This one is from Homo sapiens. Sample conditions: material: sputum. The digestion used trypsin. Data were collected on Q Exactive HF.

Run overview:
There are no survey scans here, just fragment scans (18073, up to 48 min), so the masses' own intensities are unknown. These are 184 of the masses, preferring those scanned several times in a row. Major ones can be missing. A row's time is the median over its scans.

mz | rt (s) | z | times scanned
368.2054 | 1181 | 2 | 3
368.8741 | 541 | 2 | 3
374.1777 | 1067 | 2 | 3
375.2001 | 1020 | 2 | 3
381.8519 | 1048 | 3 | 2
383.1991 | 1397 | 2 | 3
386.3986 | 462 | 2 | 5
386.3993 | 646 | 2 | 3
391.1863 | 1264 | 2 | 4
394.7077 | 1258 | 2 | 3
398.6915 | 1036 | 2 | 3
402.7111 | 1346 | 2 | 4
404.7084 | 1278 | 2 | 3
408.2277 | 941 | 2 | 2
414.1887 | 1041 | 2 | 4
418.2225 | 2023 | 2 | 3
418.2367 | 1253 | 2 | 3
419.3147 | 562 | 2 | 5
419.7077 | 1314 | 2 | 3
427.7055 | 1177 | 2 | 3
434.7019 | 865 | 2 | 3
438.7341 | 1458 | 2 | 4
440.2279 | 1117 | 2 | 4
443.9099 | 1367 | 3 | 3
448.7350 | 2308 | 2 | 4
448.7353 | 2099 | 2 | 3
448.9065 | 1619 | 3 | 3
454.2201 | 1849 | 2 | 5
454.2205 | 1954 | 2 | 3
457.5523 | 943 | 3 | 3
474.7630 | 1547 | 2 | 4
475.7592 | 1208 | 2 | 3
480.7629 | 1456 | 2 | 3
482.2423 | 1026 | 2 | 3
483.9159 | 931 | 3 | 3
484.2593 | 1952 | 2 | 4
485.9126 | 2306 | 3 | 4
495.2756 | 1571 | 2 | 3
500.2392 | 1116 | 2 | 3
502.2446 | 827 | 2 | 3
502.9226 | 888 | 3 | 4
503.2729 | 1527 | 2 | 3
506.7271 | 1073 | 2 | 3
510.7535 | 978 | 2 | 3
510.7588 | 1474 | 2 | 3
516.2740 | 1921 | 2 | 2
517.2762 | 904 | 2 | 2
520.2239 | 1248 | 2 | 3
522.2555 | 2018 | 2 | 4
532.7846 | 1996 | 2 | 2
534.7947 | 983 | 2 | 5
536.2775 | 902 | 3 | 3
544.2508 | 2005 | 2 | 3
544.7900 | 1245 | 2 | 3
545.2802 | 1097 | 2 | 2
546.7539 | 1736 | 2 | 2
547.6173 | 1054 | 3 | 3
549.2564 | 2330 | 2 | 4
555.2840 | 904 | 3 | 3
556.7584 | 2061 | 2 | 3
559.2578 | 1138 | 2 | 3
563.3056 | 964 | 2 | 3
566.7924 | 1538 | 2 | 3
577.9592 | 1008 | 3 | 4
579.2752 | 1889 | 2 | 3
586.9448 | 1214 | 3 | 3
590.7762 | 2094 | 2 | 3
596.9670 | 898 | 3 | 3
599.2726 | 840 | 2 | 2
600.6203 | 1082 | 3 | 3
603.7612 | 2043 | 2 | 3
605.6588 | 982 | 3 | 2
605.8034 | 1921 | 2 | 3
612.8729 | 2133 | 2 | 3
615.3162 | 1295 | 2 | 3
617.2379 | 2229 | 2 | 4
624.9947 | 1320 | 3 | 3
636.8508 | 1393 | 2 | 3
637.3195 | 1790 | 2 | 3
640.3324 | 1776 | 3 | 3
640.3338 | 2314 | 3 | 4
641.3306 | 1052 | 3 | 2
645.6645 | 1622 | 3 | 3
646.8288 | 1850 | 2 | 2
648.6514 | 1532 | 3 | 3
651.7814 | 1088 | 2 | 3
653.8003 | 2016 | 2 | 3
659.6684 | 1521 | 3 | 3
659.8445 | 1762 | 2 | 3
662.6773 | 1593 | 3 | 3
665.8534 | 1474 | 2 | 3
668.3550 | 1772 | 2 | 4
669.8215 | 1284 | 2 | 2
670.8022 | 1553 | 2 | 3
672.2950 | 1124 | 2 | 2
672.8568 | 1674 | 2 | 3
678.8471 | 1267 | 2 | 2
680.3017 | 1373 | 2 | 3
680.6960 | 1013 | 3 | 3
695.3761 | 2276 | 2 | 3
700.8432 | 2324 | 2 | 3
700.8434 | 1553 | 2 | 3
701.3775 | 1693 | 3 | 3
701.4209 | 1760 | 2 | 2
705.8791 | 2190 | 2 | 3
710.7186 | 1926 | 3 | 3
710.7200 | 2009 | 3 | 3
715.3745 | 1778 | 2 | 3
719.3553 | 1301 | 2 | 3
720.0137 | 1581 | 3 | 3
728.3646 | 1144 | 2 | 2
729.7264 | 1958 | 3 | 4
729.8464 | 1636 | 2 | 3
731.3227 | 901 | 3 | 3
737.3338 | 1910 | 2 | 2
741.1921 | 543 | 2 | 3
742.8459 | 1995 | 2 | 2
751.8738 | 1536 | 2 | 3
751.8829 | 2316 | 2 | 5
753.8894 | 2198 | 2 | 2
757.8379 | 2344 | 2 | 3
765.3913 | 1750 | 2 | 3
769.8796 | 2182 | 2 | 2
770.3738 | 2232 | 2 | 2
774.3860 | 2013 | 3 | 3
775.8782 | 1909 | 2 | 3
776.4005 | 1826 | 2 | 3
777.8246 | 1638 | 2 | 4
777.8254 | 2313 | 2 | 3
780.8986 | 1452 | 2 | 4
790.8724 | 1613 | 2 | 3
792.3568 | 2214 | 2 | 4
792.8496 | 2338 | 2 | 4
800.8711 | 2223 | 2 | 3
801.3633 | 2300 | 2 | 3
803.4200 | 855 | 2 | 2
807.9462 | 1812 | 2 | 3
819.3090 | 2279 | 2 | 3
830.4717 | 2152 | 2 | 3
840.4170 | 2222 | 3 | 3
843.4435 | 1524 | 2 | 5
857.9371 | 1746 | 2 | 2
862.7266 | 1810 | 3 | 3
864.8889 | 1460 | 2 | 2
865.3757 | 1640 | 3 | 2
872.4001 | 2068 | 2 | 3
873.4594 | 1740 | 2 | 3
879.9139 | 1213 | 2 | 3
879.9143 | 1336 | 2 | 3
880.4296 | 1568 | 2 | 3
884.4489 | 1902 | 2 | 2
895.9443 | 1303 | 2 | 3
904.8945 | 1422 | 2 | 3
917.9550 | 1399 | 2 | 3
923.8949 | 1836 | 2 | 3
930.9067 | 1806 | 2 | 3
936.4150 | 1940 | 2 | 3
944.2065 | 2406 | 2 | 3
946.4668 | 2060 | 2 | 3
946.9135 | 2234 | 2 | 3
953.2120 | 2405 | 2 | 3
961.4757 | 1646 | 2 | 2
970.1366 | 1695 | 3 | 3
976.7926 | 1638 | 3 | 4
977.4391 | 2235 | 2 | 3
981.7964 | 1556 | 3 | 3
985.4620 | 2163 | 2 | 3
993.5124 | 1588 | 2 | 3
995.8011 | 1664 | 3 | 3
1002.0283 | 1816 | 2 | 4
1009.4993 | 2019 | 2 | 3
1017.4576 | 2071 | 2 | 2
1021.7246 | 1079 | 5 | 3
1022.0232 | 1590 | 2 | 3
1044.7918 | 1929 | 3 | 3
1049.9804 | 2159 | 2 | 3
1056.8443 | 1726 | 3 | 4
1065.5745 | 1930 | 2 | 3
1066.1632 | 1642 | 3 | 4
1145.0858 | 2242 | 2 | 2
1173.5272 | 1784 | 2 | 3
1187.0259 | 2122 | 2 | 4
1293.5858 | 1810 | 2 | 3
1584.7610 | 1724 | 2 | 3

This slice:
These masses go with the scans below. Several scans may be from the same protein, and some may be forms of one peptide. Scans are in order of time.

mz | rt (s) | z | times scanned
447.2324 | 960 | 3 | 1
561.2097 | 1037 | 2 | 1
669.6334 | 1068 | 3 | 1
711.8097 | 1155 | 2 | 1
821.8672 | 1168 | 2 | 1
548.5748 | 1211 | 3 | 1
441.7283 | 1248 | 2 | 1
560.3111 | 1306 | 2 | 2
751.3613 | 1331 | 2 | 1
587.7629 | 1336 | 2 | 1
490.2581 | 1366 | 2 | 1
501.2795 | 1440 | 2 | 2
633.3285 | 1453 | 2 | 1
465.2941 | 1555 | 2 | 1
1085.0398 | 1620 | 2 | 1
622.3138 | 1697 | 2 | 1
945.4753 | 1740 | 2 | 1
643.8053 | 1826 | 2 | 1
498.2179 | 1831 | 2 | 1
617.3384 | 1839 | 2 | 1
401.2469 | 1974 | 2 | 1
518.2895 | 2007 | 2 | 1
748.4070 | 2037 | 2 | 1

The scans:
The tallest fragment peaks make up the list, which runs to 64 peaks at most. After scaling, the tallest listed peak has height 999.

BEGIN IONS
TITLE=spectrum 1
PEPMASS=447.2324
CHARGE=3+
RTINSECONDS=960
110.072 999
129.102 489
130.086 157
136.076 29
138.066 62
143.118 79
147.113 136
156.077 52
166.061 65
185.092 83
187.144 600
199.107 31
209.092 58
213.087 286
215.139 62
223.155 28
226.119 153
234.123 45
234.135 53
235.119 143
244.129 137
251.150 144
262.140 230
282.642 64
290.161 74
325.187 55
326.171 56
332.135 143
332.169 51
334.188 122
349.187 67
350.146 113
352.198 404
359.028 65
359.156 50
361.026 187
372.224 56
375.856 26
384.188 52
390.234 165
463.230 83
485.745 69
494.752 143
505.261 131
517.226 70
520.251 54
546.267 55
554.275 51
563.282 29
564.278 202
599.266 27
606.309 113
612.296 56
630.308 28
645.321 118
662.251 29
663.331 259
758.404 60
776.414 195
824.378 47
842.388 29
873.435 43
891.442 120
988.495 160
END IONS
Matched peaks: 110.072 Imm-H, 129.102 y1-H2O, 130.086 y1-NH3, 147.113 y1, 185.092 int. PD-CO, 187.144 a2, 213.087 int. PD, 215.139 b2, 223.155 int. LH-CO, 235.119 int. HP, 244.129 y2-H2O, 251.150 int. LH, 262.140 y2, 282.642 b5^2+, 326.171 int. PDL, 332.169 y6^2+, 334.188 b3-H2O, 350.146 int. HPD, 352.198 b3, 359.156 int. DKD, 372.224 y3-H2O, 375.856 y10^3+, 390.234 y3, 463.230 int. LHPD, 485.745 y9-H2O^2+, 494.752 y9^2+, 505.261 y4, 546.267 b5-H2O, 554.275 y10-H2O^2+, 563.282 y10^2+, 564.278 b5, 599.266 int. PDLGTD, 606.309 y5, 645.321 y6-H2O, 663.331 y6, 758.404 y7-H2O, 776.414 y7, 873.435 y8-H2O, 891.442 y8, 988.495 y9
Likeliest peptide: TLHPDLGTDKDK (0.99)
Protein: L-lactate dehydrogenase A chain (LDHA, P00338)

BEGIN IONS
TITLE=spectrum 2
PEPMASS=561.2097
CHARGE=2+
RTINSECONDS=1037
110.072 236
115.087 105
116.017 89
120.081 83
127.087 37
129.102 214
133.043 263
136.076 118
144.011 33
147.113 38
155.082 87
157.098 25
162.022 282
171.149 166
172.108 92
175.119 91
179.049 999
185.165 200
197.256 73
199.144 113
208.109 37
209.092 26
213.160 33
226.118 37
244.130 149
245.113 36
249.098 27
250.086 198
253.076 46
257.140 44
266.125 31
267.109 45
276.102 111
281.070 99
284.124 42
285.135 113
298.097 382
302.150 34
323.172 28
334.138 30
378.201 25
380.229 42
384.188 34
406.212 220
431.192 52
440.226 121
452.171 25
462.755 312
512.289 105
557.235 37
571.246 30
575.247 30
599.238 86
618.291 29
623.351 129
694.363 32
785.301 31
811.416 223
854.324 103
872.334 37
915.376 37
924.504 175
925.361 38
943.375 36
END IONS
Matched peaks: 110.072 Imm-H, 120.081 Imm-F, 133.043 a1, 179.049 y1, 250.086 y2, 298.097 b2, 302.150 int. PGF, 334.138 int. GFE, 431.192 int. PGFE, 452.171 b4, 571.246 a5, 575.247 int. PGFEGS, 599.238 b5, 785.301 b7, 854.324 b8-H2O, 872.334 b8, 915.376 a9, 925.361 b9-H2O, 943.375 b9
Likeliest peptide: C(cam)HPGFEGSAC(cam) (0.99)
Protein: Integrin beta-2 (ITGB2, P05107)

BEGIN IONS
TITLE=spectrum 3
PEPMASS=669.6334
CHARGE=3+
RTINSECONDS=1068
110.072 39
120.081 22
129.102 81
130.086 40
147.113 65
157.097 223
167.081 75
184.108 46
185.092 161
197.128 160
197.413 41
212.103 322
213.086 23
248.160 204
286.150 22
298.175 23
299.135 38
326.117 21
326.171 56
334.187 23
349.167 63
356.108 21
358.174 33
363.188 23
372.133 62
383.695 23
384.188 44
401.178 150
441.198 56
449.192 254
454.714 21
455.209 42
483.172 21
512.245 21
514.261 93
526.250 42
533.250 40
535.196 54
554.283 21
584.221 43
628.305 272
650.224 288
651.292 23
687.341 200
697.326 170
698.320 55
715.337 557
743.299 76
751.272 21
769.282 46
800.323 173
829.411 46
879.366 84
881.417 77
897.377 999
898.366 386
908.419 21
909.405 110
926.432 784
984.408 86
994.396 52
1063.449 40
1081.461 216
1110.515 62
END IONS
Matched peaks: 129.102 y1-H2O, 130.086 y1-NH3, 147.113 y1, 157.097 int. SP-CO, 167.081 int. SP-H2O, 184.108 int. PN-CO, 185.092 int. SP, 212.103 int. PN, 248.160 y2, 286.150 b2, 299.135 int. NSP, 349.167 b6-H2O^2+, 358.174 b6^2+, 363.188 y3, 372.133 int. PGGC(cam), 401.178 b3, 449.192 y8^2+, 454.714 b8-H2O^2+, 455.209 b8-NH3^2+, 512.245 b9^2+, 514.261 b4, 526.250 y4, 535.196 int. PGGC(cam)Y, 628.305 b5, 650.224 int. PGGC(cam)YD, 687.341 a6, 697.326 b6-H2O, 715.337 b6, 743.299 y6, 800.323 y7, 879.366 y8-H2O, 897.377 y8, 908.419 b8-H2O, 909.405 b8-NH3, 926.432 b8, 984.408 y9, 1063.449 y10-H2O, 1081.461 y10, 1110.515 b10
Likeliest peptide: REDLNSPNPSPGGC(cam)YDTK (0.99)
Protein: Phospholipase B-like 1 (PLBD1, Q6P4A8)

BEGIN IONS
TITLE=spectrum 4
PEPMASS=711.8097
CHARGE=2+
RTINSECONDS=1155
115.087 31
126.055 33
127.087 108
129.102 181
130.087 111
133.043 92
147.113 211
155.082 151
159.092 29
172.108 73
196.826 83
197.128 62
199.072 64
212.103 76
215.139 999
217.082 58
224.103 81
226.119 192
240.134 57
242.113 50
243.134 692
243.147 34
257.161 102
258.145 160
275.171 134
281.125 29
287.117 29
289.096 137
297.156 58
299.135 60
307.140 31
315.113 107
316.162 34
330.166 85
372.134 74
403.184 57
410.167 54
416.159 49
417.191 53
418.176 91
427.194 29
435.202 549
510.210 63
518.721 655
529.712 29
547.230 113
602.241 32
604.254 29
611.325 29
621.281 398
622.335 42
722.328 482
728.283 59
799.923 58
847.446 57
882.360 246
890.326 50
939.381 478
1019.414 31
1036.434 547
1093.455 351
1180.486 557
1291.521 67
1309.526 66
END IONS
Matched peaks: 127.087 int. GP-CO, 129.102 y1-H2O, 130.087 y1-NH3, 133.043 Imm-C(cam), 147.113 y1, 155.082 int. GP, 159.092 Imm-W, 199.072 int. ES-H2O, 212.103 int. GPG, 215.139 a2, 217.082 int. ES, 224.103 int. SGP-H2O, 242.113 int. SGP, 243.134 b2, 257.161 y2-H2O, 258.145 y2-NH3, 275.171 y2, 289.096 int. C(cam)Q, 299.135 int. SGPG, 315.113 int. PGC(cam), 330.166 b3, 372.134 int. GPGC(cam), 416.159 int. PGC(cam)T, 417.191 y3-H2O, 418.176 y3-NH3, 435.202 y3, 510.210 y8-NH3^2+, 518.721 y8^2+, 547.230 y9^2+, 602.241 int. PGC(cam)TW, 604.254 y4-NH3, 621.281 y4, 722.328 y5, 882.360 y6, 939.381 y7, 1019.414 y8-NH3, 1036.434 y8, 1093.455 y9, 1180.486 y10, 1291.521 y11-H2O, 1309.526 y11
Likeliest peptide: IESGPGC(cam)TWC(cam)QK (0.99)
Protein: Integrin beta-2 (ITGB2, P05107)

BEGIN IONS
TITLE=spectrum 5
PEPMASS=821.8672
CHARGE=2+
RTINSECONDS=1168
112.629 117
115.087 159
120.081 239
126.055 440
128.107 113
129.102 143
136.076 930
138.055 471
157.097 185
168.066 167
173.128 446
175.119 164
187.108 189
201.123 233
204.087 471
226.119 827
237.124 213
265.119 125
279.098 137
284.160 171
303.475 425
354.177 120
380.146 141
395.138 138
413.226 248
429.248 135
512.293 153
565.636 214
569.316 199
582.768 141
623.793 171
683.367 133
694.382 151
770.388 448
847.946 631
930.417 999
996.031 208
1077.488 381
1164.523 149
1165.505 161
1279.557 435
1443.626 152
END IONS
Matched peaks: 120.081 Imm-F, 129.102 int. GV-CO, 136.076 Imm-Y, 157.097 int. GV, 173.128 a2, 175.119 y1, 201.123 b2, 237.124 int. TY-CO, 265.119 int. TY, 279.098 int. YD, 380.146 int. TYD, 395.138 int. SFC(cam), 413.226 y3, 512.293 y4, 569.316 y5, 582.768 y10^2+, 683.367 y6, 770.388 y7, 930.417 y8, 1077.488 y9, 1164.523 y10, 1279.557 y11
Likeliest peptide: VTYDSFC(cam)SNGVTHR (0.99)
Protein: Integrin beta-2 (ITGB2, P05107)

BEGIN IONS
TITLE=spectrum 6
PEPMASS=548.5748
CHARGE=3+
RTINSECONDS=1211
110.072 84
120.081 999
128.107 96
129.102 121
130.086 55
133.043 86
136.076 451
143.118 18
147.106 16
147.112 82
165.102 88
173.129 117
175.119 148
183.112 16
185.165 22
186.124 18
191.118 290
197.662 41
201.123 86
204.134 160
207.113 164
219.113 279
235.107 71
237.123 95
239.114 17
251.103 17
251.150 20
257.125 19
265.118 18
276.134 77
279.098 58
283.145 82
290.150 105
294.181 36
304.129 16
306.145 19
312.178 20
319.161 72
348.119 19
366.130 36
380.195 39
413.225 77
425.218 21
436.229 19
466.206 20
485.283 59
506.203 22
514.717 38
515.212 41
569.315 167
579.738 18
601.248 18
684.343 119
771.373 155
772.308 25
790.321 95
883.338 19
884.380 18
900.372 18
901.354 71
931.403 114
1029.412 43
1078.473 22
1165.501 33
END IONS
Compared with scan 5, the neutral mass is about 0.98 Da heavier. Shared peaks include scan 5's b2, y1, y3 and y5. Shifted by that mass: that scan's y6 to 684.343, y7 to 771.373, y8 to 931.403, y9 to 1078.473, y10 to 1165.501.
Matched peaks: 110.072 Imm-H, 120.081 Imm-F, 133.043 Imm-C(cam), 136.076 Imm-Y, 173.129 a2, 175.119 y1, 183.112 b2-H2O, 201.123 b2, 207.113 int. SF-CO, 235.107 int. SF, 237.123 int. TY-CO, 239.114 int. TH, 251.103 int. YD-CO, 265.118 int. TY, 279.098 int. YD, 312.178 y2, 348.119 int. YDS-H2O, 366.130 int. YDS, 413.225 y3, 466.206 y8^2+, 569.315 y5, 684.343 y6, 771.373 y7, 931.403 y8, 1078.473 y9, 1165.501 y10
Likeliest peptide: VTYDSFC(cam)SN(deam)GVTHR (0.99)
Protein: Integrin beta-2 (ITGB2, P05107)

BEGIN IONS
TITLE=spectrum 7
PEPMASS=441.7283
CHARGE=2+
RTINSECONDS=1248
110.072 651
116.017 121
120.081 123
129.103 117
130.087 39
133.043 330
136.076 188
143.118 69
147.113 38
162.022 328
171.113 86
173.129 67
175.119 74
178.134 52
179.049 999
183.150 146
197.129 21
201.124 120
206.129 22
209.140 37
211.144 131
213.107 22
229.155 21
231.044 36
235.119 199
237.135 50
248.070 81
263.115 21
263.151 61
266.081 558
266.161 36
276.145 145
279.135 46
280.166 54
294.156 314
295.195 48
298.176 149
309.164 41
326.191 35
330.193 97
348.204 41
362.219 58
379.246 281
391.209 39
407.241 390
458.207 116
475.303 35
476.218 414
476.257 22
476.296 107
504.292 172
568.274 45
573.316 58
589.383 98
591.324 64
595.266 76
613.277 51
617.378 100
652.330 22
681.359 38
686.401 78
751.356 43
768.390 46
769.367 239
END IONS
Matched peaks: 110.072 Imm-H, 133.043 Imm-C(cam), 143.118 a2, 171.113 b2, 173.129 int. LS-CO, 179.049 y1, 183.150 int. PL-CO, 201.124 int. LS, 209.140 int. VH-CO, 211.144 int. PL, 235.119 int. HP, 237.135 int. VH, 248.070 y2-H2O, 266.081 y2, 280.166 int. PLS-H2O, 294.156 int. GVH, 298.176 int. PLS, 348.204 int. HPL, 379.246 a4, 391.209 int. GVHP, 407.241 b4, 458.207 y4-H2O, 476.218 y4, 476.296 a5, 504.292 b5, 589.383 a6, 595.266 y5-H2O, 613.277 y5, 617.378 b6, 686.401 b7-H2O, 751.356 y7-H2O, 769.367 y7
Likeliest peptide: LGVHPLSC(cam) (0.99)
Protein: L-lactate dehydrogenase A chain (LDHA, P00338)

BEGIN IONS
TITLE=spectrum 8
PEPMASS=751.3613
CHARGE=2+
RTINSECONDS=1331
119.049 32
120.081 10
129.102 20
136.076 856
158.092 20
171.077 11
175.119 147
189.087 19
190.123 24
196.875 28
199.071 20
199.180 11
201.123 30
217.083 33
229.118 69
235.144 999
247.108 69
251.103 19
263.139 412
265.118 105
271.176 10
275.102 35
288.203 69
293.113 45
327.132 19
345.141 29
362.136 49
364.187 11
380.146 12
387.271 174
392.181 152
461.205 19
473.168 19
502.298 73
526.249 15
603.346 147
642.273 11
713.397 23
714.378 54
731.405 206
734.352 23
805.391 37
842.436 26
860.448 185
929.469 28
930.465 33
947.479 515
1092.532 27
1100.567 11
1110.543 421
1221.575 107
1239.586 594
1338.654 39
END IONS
Matched peaks: 136.076 Imm-Y, 158.092 y1-NH3, 175.119 y1, 189.087 int. SE-CO, 199.071 int. SE-H2O, 201.123 int. VE-CO, 217.083 int. SE, 229.118 int. VE, 235.144 a2, 251.103 int. YS, 263.139 b2, 265.118 int. EY-CO, 271.176 y2-NH3, 275.102 int. EY-H2O, 288.203 y2, 293.113 int. EY, 327.132 int. SEQ-H2O, 345.141 int. SEQ, 362.136 int. EYS-H2O, 364.187 a3, 380.146 int. EYS, 387.271 y3, 392.181 b3, 502.298 y4, 603.346 y5, 642.273 b5, 713.397 y6-H2O, 714.378 y6-NH3, 731.405 y6, 842.436 y7-H2O, 860.448 y7, 929.469 y8-H2O, 947.479 y8, 1092.532 y9-H2O, 1110.543 y9, 1221.575 y10-H2O, 1239.586 y10, 1338.654 y11
Likeliest peptide: YVEYSEQTDVLR (0.99)
Protein: Phospholipase B-like 1 (PLBD1, Q6P4A8)

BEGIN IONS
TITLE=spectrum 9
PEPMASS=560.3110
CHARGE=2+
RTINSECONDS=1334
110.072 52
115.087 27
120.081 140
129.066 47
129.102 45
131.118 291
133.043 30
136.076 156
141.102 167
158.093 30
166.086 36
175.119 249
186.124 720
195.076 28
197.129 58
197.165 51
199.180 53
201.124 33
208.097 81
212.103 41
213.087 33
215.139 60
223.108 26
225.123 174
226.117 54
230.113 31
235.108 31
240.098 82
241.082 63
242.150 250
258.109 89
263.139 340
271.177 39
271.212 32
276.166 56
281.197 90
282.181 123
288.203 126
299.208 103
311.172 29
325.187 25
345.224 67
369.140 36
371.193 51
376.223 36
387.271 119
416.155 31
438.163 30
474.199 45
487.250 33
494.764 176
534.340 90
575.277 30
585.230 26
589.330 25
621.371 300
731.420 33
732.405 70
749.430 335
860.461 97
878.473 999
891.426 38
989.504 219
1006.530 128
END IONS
Matched peaks: 120.081 Imm-F, 158.093 y1-NH3, 175.119 y1, 225.123 b2-NH3, 230.113 int. QE-CO, 235.108 int. SF, 240.098 int. QE-H2O, 242.150 b2, 258.109 int. QE, 271.177 y2-NH3, 288.203 y2, 371.193 b3, 387.271 y3, 494.764 y8-H2O^2+, 534.340 y4, 621.371 y5, 731.420 y6-H2O, 732.405 y6-NH3, 749.430 y6, 860.461 y7-H2O, 878.473 y7, 989.504 y8-NH3, 1006.530 y8
Likeliest peptide: IQEQSFVIR (0.99)
Protein: Integrin beta-2 (ITGB2, P05107)

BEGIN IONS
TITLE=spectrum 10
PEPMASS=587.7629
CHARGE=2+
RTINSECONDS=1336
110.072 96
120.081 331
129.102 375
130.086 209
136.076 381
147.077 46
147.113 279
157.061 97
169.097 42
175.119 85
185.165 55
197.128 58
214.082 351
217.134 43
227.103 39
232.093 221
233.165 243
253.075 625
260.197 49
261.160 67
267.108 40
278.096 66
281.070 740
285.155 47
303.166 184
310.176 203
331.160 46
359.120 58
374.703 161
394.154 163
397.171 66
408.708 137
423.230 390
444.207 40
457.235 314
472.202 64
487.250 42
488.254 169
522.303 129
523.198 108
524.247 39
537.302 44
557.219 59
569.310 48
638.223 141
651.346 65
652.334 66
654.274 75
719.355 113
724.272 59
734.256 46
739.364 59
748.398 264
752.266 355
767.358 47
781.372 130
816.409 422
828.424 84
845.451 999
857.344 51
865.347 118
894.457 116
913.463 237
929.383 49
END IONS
Matched peaks: 110.072 Imm-H, 129.102 y1-H2O, 130.086 y1-NH3, 136.076 Imm-Y, 147.113 y1, 253.075 a2, 281.070 b2, 310.176 y2, 359.120 int. EDN, 394.154 b3, 472.202 int. LEDN, 523.198 b4, 537.302 y4, 638.223 b5, 652.334 y5, 724.272 a6, 734.256 b6-H2O, 752.266 b6, 781.372 y6, 865.347 b7, 894.457 y7
Likeliest peptide: C(pyrocam)HLEDNLYK (0.75)
Protein: Integrin beta-2 (ITGB2, P05107), if the peptide is right

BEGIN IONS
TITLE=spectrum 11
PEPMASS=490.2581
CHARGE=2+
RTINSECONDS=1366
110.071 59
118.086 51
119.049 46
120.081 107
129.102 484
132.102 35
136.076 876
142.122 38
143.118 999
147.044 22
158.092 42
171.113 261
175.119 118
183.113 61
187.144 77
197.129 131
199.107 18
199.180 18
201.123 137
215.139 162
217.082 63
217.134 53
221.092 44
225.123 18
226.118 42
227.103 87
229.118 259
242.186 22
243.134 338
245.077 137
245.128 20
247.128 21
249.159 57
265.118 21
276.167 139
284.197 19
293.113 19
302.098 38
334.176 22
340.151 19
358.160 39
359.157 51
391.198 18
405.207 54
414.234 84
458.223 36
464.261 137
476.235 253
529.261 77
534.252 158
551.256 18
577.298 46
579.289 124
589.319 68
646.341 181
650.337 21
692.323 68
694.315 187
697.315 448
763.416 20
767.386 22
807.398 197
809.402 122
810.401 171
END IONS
Matched peaks: 118.086 y1, 136.076 Imm-Y, 143.118 a2, 171.113 b2, 334.176 b3, 359.157 int. KDD, 391.198 b4, 405.207 y7^2+, 414.234 int. GIKD, 458.223 y4-H2O, 476.235 y4, 589.319 y5, 646.341 y6, 809.402 y7
Likeliest peptide: GLYGIKDDV (0.98)
Protein: L-lactate dehydrogenase A chain (LDHA, P00338)

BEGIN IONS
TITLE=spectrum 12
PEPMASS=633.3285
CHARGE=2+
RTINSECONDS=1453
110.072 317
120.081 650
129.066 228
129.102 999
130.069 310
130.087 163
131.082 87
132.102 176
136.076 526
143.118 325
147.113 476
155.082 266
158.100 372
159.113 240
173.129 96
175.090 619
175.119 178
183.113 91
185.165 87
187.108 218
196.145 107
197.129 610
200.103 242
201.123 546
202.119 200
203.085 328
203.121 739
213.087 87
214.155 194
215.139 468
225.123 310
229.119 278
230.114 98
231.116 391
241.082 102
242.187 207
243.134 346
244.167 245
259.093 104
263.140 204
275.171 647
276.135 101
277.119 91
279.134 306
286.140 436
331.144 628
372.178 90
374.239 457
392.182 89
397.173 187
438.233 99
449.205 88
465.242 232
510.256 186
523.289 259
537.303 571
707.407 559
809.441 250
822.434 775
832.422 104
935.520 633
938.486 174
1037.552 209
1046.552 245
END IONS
Matched peaks: 129.102 y1-H2O, 130.087 y1-NH3, 136.076 Imm-Y, 147.113 y1, 175.090 a2, 201.123 y2-NH3, 203.085 b2, 275.171 y3, 286.140 int. IDG, 331.144 b3, 374.239 y4, 449.205 int. DGLY, 523.289 y10-H2O^2+, 537.303 y5, 707.407 y7, 822.434 y8, 935.520 y9, 1046.552 y10-NH3
Likeliest peptide: MAQIDGLYVGAK (0.99)
Protein: Phospholipase B-like 1 (PLBD1, Q6P4A8)

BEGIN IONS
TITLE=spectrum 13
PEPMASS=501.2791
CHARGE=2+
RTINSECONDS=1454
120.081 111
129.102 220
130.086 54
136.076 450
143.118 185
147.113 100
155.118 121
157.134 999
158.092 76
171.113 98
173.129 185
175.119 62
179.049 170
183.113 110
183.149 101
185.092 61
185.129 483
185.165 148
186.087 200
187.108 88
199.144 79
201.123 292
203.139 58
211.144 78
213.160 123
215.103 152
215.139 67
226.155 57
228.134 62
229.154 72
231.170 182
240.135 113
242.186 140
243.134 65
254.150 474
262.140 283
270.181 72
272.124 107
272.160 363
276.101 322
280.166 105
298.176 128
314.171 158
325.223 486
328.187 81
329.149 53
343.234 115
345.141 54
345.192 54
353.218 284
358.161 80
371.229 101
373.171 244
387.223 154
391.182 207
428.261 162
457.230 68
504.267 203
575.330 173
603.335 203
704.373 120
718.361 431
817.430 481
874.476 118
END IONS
Matched peaks: 129.102 y1-H2O, 130.086 y1-NH3, 147.113 y1, 157.134 a2, 185.129 b2, 262.140 y2, 314.171 int. VDV, 328.187 int. LVD, 358.161 int. IED, 373.171 y3-H2O, 391.182 y3, 457.230 int. DVIE, 504.267 y4, 603.335 y5, 718.361 y6, 817.430 y7
Likeliest peptide: ALVDVIEDK (0.95)
Protein: L-lactate dehydrogenase A chain (LDHA, P00338) (or a close relative)

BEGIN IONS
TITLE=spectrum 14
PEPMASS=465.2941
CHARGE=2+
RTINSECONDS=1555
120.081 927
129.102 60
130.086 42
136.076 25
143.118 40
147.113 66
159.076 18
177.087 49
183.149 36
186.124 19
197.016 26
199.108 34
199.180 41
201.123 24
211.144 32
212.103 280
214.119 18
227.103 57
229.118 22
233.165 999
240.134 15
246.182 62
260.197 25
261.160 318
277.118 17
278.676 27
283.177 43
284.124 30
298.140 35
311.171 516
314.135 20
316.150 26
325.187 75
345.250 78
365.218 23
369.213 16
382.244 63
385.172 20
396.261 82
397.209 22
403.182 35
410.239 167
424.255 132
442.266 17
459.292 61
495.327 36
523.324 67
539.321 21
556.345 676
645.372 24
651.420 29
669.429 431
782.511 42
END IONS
Matched peaks: 120.081 Imm-F, 129.102 y1-H2O, 130.086 y1-NH3, 147.113 y1, 183.149 int. IP-CO, 186.124 int. NV-CO, 211.144 int. IP, 212.103 int. PN, 214.119 int. NV, 233.165 a2, 246.182 y2, 261.160 b2, 278.676 y5^2+, 311.171 int. PNV, 325.187 int. IPN, 345.250 y3, 410.239 int. PNVV, 424.255 int. IPNV, 442.266 y4-NH3, 459.292 y4, 539.321 y5-NH3, 556.345 y5, 669.429 y6, 782.511 y7
Likeliest peptide: FIIPNVVK (0.99)
Protein: L-lactate dehydrogenase A chain (LDHA, P00338)

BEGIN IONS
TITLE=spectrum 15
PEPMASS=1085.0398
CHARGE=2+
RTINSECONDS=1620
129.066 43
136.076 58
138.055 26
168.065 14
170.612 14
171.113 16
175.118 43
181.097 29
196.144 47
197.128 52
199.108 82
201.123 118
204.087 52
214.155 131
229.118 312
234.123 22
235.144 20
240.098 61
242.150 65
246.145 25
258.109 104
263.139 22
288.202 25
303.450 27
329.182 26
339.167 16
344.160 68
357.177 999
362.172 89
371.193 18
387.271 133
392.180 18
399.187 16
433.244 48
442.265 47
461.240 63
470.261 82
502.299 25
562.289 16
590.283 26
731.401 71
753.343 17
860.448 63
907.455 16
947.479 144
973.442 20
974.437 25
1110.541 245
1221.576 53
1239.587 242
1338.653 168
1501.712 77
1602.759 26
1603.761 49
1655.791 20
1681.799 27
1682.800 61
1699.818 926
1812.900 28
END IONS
Compared with scan 8, the neutral mass is about 667.36 Da heavier. Shared peaks include that scan's y3, y4, y6, y7, y8, y9, y10 and y11.
Matched peaks: 136.076 Imm-Y, 171.113 int. PT-CO, 175.118 y1, 181.097 int. PT-H2O, 199.108 int. PT, 201.123 a2, 214.155 int. QI-CO, 229.118 b2, 235.144 int. YV-CO, 240.098 int. EQ-H2O, 242.150 int. QI, 258.109 int. EQ, 263.139 int. YV, 288.202 y2, 329.182 a3, 339.167 b3-H2O, 344.160 int. PTY-H2O, 357.177 b3, 362.172 int. PTY, 371.193 int. EQI, 387.271 y3, 392.180 int. YVE, 442.265 a4, 461.240 int. PTYV, 470.261 b4, 502.299 y4, 590.283 int. PTYVE, 731.401 y6, 753.343 int. PTYVEY, 860.448 y7, 947.479 y8, 1110.541 y9, 1221.576 y10-H2O, 1239.587 y10, 1338.653 y11, 1501.712 y12, 1602.759 y13, 1603.761 y13 13C, 1681.799 y14-H2O, 1682.800 y14-NH3, 1699.818 y14, 1812.900 y15
Likeliest peptide: VEQIPTYVEYSEQTDVLR (0.99)
Protein: Phospholipase B-like 1 (PLBD1, Q6P4A8)

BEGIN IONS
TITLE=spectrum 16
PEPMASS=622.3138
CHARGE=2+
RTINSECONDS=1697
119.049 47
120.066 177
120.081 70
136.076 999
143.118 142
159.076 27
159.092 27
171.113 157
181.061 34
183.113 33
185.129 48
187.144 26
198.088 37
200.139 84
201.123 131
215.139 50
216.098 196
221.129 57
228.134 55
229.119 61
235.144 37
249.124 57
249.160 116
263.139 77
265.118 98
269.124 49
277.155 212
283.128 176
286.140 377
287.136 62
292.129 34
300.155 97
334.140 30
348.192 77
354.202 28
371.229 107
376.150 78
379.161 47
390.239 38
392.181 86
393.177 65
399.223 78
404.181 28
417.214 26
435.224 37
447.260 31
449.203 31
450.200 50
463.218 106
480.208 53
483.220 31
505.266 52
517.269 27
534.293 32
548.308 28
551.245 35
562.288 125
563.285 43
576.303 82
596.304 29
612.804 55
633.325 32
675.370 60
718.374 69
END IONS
Matched peaks: 120.066 y1, 136.076 Imm-Y, 143.118 a2, 159.076 int. AS, 171.113 b2, 185.129 int. LA, 198.088 int. SQ-H2O, 201.123 int. DI-CO, 216.098 int. SQ, 229.119 int. DI, 249.160 int. IY-CO, 265.118 y2-H2O, 269.124 int. ASQ-H2O, 277.155 int. IY, 283.128 y2, 286.140 b3, 287.136 int. ASQ, 292.129 int. QY, 300.155 int. ADI, 348.192 int. YLA, 371.229 a4, 379.161 int. SQY, 390.239 int. IYL, 392.181 int. DIY, 393.177 y3-H2O, 399.223 b4, 435.224 int. YLAS, 450.200 int. ASQY, 463.218 int. ADIY, 480.208 y4-H2O, 505.266 int. DIYL, 534.293 a5, 551.245 y5-H2O, 562.288 b5, 675.370 b6
Likeliest peptide: VADIYLASQYT (0.99)
Protein: Phospholipase B-like 1 (PLBD1, Q6P4A8)

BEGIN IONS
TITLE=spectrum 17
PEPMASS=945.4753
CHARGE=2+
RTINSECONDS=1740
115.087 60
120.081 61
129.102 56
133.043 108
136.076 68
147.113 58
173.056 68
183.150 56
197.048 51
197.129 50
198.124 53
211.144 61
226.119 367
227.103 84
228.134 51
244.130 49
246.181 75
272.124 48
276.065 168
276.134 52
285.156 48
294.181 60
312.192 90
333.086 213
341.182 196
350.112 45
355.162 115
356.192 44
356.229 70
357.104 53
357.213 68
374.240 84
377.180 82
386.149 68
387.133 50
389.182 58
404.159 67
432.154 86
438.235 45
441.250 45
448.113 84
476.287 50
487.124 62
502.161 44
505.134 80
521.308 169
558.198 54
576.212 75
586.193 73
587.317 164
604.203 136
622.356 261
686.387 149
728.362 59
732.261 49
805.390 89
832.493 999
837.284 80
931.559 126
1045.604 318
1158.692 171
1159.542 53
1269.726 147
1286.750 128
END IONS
Matched peaks: 120.081 Imm-F, 129.102 y1-H2O, 133.043 Imm-C(cam), 147.113 y1, 173.056 b2, 183.150 int. PI-CO, 197.129 int. VP, 211.144 int. PI, 228.134 int. VQ, 246.181 y2, 272.124 int. DGV, 276.065 int. DC(cam), 276.134 int. FQ, 285.156 int. GVQ, 294.181 int. PIT-H2O, 312.192 int. PIT, 333.086 b3, 356.192 int. QIN, 356.229 y3-H2O, 357.213 y3-NH3, 374.240 y3, 377.180 int. TFQ, 432.154 int. C(cam)DGV, 448.113 b4, 487.124 b5-H2O, 505.134 b5, 521.308 y4, 576.212 a6, 586.193 b6-H2O, 587.317 int. PITFQ, 604.203 b6, 622.356 y5, 686.387 int. PITFQV, 732.261 b7, 832.493 y7, 931.559 y8, 1045.604 y9, 1158.692 y10, 1269.726 y11-NH3, 1286.750 y11
Likeliest peptide: GDC(cam)DGVQINVPITFQVK (0.99)
Protein: Integrin beta-2 (ITGB2, P05107)

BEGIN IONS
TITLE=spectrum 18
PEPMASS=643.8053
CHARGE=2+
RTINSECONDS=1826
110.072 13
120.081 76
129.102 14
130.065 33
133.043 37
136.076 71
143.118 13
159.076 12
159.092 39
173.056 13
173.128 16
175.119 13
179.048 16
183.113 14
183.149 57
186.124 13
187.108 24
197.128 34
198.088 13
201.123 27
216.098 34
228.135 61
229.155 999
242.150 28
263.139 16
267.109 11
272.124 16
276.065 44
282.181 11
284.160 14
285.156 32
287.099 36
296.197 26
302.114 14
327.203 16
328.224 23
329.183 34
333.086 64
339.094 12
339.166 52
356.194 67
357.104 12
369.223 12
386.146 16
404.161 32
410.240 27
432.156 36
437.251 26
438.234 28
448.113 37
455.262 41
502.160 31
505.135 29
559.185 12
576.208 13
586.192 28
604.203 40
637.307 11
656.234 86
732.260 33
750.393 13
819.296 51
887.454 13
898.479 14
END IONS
Compared with scan 17, this peptide measures about 603.34 Da lighter. Shared peaks include scan 17's b2, b3, b4, b5, b6 and b7. Shifted by that mass: scan 17's y7 to 229.155 (y2 here), y8 to 328.224 (y3 here).
Matched peaks: 133.043 Imm-C(cam), 173.056 b2, 197.128 int. VP, 228.135 int. VQ, 229.155 y2, 242.150 int. QI, 272.124 int. DGV, 276.065 int. DC(cam), 285.156 int. GVQ, 327.203 int. INV, 328.224 y3, 333.086 b3, 356.194 int. QIN, 432.156 int. C(cam)DGV, 448.113 b4, 455.262 int. VQIN, 505.135 b5, 576.208 a6, 586.192 b6-H2O, 604.203 b6, 732.260 b7
Likeliest peptide: GDC(cam)DGVQINVPI (0.99)
Protein: Integrin beta-2 (ITGB2, P05107)

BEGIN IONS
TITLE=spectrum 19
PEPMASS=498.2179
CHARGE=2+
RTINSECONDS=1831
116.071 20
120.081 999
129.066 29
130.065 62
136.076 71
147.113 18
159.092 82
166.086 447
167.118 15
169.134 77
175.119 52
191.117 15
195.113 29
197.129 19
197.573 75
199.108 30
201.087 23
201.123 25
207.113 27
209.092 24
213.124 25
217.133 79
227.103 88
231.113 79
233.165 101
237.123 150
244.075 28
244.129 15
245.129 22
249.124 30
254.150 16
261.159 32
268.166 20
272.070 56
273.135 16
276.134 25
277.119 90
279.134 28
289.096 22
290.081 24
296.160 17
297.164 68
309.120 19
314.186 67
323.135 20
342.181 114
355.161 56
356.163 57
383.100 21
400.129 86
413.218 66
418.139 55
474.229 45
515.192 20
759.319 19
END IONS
Matched peaks: 120.081 Imm-F, 166.086 y1, 167.118 int. PP-CO, 195.113 int. PP, 217.133 int. PF-CO, 237.123 y2, 245.129 int. PF, 272.070 b2-H2O, 289.096 int. C(cam)Q, 290.081 b2, 342.181 int. PPF, 400.129 b3-H2O, 413.218 int. PPFA, 418.139 b3, 515.192 b4, 759.319 b6
Likeliest peptide: EC(cam)QPPFAF (0.95)
Protein: Integrin beta-2 (ITGB2, P05107)

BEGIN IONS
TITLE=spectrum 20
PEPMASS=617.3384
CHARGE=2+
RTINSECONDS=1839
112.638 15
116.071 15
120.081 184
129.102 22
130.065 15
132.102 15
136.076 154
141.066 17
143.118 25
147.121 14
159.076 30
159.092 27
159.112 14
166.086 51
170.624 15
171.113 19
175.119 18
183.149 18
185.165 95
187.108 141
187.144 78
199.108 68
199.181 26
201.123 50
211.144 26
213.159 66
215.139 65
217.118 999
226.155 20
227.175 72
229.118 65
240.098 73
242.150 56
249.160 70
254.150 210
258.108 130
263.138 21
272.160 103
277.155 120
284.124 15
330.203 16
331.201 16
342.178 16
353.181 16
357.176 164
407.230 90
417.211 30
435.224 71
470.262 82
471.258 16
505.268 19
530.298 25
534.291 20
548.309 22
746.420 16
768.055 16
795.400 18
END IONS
Matched peaks: 136.076 Imm-Y, 141.066 b2-H2O, 159.076 b2, 183.149 int. IP-CO, 185.165 int. IV-CO, 187.144 int. TL-CO, 199.108 y2-H2O, 201.123 int. VE-CO, 211.144 int. IP, 213.159 int. IV, 215.139 int. TL, 217.118 y2, 229.118 int. VE, 240.098 int. EQ-H2O, 242.150 int. QI, 249.160 int. LY-CO, 254.150 b3-H2O, 258.108 int. EQ, 272.160 b3, 277.155 int. LY, 330.203 y3, 357.176 int. VEQ, 407.230 a4, 417.211 b4-H2O, 435.224 b4, 470.262 int. IVEQ, 505.268 int. YIVE, 530.298 b5-H2O, 548.309 b5
Likeliest peptide: GTLYIVEQIPT (0.99)
Protein: Phospholipase B-like 1 (PLBD1, Q6P4A8)

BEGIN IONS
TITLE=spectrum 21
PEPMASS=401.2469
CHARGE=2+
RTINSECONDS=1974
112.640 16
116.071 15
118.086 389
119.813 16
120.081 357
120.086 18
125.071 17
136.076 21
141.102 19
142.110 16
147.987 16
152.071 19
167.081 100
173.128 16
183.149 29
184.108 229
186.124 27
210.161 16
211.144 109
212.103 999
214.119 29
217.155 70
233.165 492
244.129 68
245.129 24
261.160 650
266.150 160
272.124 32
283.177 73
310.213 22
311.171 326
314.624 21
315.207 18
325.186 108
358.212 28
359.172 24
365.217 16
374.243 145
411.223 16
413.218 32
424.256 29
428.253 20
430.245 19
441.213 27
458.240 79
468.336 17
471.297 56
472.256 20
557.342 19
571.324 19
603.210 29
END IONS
Against scan 14, this peptide measures about 128.09 Da lighter. Recurring here: that scan's b2. Moved by the same mass: scan 14's y2 to 118.086 (y1 here), y3 to 217.155 (y2 here), y5 to 428.253 (y4 here).
Matched peaks: 118.086 y1, 120.081 Imm-F, 183.149 int. IP-CO, 184.108 int. PN-CO, 186.124 int. NV-CO, 211.144 int. IP, 212.103 int. PN, 214.119 int. NV, 217.155 y2, 233.165 a2, 261.160 b2, 311.171 int. PNV, 325.186 int. IPN, 374.243 b3, 411.223 y4-NH3, 424.256 int. IPNV, 428.253 y4, 471.297 b4
Likeliest peptide: FIIPNVV (0.90)
Protein: L-lactate dehydrogenase A chain (LDHA, P00338)

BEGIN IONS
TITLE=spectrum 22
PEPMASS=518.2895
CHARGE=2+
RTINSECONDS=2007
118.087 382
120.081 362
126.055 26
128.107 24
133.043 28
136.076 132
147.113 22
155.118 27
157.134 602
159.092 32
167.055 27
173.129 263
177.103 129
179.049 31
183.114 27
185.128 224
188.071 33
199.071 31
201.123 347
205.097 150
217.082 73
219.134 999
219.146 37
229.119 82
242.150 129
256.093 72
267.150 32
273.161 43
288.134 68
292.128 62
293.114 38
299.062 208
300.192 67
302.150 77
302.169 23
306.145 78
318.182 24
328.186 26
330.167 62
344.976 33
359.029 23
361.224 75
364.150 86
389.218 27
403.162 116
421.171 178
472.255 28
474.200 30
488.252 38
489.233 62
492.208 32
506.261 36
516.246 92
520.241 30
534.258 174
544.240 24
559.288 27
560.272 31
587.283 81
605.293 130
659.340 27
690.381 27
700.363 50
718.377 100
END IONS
Matched peaks: 118.087 y1, 120.081 Imm-F, 157.134 a2, 177.103 int. GF-CO, 185.128 b2, 199.071 int. TD-H2O, 201.123 y2-H2O, 205.097 int. GF, 217.082 int. TD, 219.134 y2, 229.119 int. DI, 242.150 b3, 288.134 int. GFT-H2O, 300.192 y3-H2O, 306.145 int. GFT, 318.182 int. LGF, 328.186 int. DIV, 330.167 int. TDI, 361.224 a4, 364.150 int. FTD, 389.218 b4, 421.171 int. GFTD, 472.255 b5-H2O, 587.283 b6-H2O, 605.293 b6, 690.381 a7, 700.363 b7-H2O, 718.377 b7
Likeliest peptide: ALGFTDIVTV (0.99)
Protein: Integrin beta-2 (ITGB2, P05107)

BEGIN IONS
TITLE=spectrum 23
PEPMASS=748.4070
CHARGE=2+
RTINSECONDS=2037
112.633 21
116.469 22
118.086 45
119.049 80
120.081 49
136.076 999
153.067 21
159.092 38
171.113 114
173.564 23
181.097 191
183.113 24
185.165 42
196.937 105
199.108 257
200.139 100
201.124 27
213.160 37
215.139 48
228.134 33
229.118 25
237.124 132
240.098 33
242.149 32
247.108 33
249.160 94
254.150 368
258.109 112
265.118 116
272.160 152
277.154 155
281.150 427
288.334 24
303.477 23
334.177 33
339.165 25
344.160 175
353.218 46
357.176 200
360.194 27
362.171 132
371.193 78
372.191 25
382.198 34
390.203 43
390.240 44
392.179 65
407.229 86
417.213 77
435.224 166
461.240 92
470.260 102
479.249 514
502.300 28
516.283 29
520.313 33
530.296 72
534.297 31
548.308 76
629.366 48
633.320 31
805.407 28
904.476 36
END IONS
Against scan 20, this peptide measures about 262.14 Da heavier. The peaks in common include scan 20's b3, b4 and b5. Moved by the same mass: that scan's y2 to 479.249 (y4 here).
Matched peaks: 118.086 y1, 136.076 Imm-Y, 171.113 int. PT-CO, 181.097 int. PT-H2O, 185.165 int. IV-CO, 199.108 int. PT, 201.124 int. VE-CO, 213.160 int. IV, 215.139 int. TL, 229.118 int. VE, 237.124 int. TY-CO, 240.098 int. EQ-H2O, 242.149 int. QI, 247.108 int. TY-H2O, 249.160 int. LY-CO, 254.150 b3-H2O, 258.109 int. EQ, 265.118 int. TY, 272.160 b3, 277.154 int. LY, 281.150 y2, 339.165 int. VEQ-H2O, 344.160 int. PTY-H2O, 357.176 int. VEQ, 362.171 int. PTY, 371.193 int. EQI, 382.198 y3, 390.240 int. LYI, 407.229 a4, 417.213 b4-H2O, 435.224 b4, 461.240 y4-H2O, 470.260 int. IVEQ, 479.249 y4, 520.313 a5, 530.296 b5-H2O, 548.308 b5, 629.366 b6-H2O, 904.476 b8
Likeliest peptide: GTLYIVEQIPTYV (0.99)
Protein: Phospholipase B-like 1 (PLBD1, Q6P4A8)

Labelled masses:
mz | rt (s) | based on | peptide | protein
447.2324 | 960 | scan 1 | TLHPDLGTDKDK | LDHA
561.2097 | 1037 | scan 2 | C(cam)HPGFEGSAC(cam) | ITGB2
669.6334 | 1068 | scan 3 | REDLNSPNPSPGGC(cam)YDTK | PLBD1
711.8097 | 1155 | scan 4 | IESGPGC(cam)TWC(cam)QK | ITGB2
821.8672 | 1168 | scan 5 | VTYDSFC(cam)SNGVTHR | ITGB2
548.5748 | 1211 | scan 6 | VTYDSFC(cam)SN(deam)GVTHR | ITGB2
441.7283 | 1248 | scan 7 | LGVHPLSC(cam) | LDHA
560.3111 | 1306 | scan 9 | IQEQSFVIR | ITGB2
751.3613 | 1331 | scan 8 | YVEYSEQTDVLR | PLBD1
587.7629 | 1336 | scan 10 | C(pyrocam)HLEDNLYK (uncertain) | ITGB2, if the peptide is right
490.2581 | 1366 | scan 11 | GLYGIKDDV | LDHA
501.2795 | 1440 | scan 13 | ALVDVIEDK | LDHA (or a close relative)
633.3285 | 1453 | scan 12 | MAQIDGLYVGAK | PLBD1
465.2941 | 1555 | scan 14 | FIIPNVVK | LDHA
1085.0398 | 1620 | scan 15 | VEQIPTYVEYSEQTDVLR | PLBD1
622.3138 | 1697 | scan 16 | VADIYLASQYT | PLBD1
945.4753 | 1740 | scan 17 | GDC(cam)DGVQINVPITFQVK | ITGB2
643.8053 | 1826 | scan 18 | GDC(cam)DGVQINVPI | ITGB2
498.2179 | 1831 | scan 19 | EC(cam)QPPFAF | ITGB2
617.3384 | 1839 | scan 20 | GTLYIVEQIPT | PLBD1
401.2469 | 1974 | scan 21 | FIIPNVV | LDHA
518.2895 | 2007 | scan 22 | ALGFTDIVTV | ITGB2
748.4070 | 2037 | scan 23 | GTLYIVEQIPTYV | PLBD1

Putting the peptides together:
- Scans 1, 7, 11, 13, 14 and 21: 6 peptides of L-lactate dehydrogenase A chain (LDHA, P00338). These scans cover residues 49-57, 119-126, 178-185, 213-224 and 279-287 of its 332 residues. 1 of the peptides could also come from a close relative.
- Scans 2, 4, 5, 6, 9, 17, 18, 19 and 22: 8 peptides of Integrin beta-2 (ITGB2, P05107). These scans cover residues 37-48, 197-204, 380-393, 398-414, 421-439 and 564-573 of its 769 residues. Scan 10 may belong here too.
- Scans 3, 8, 12, 15, 16, 20 and 23: 7 peptides of Phospholipase B-like 1 (PLBD1, Q6P4A8). These scans cover residues 166-177, 372-394 and 476-504 of its 553 residues.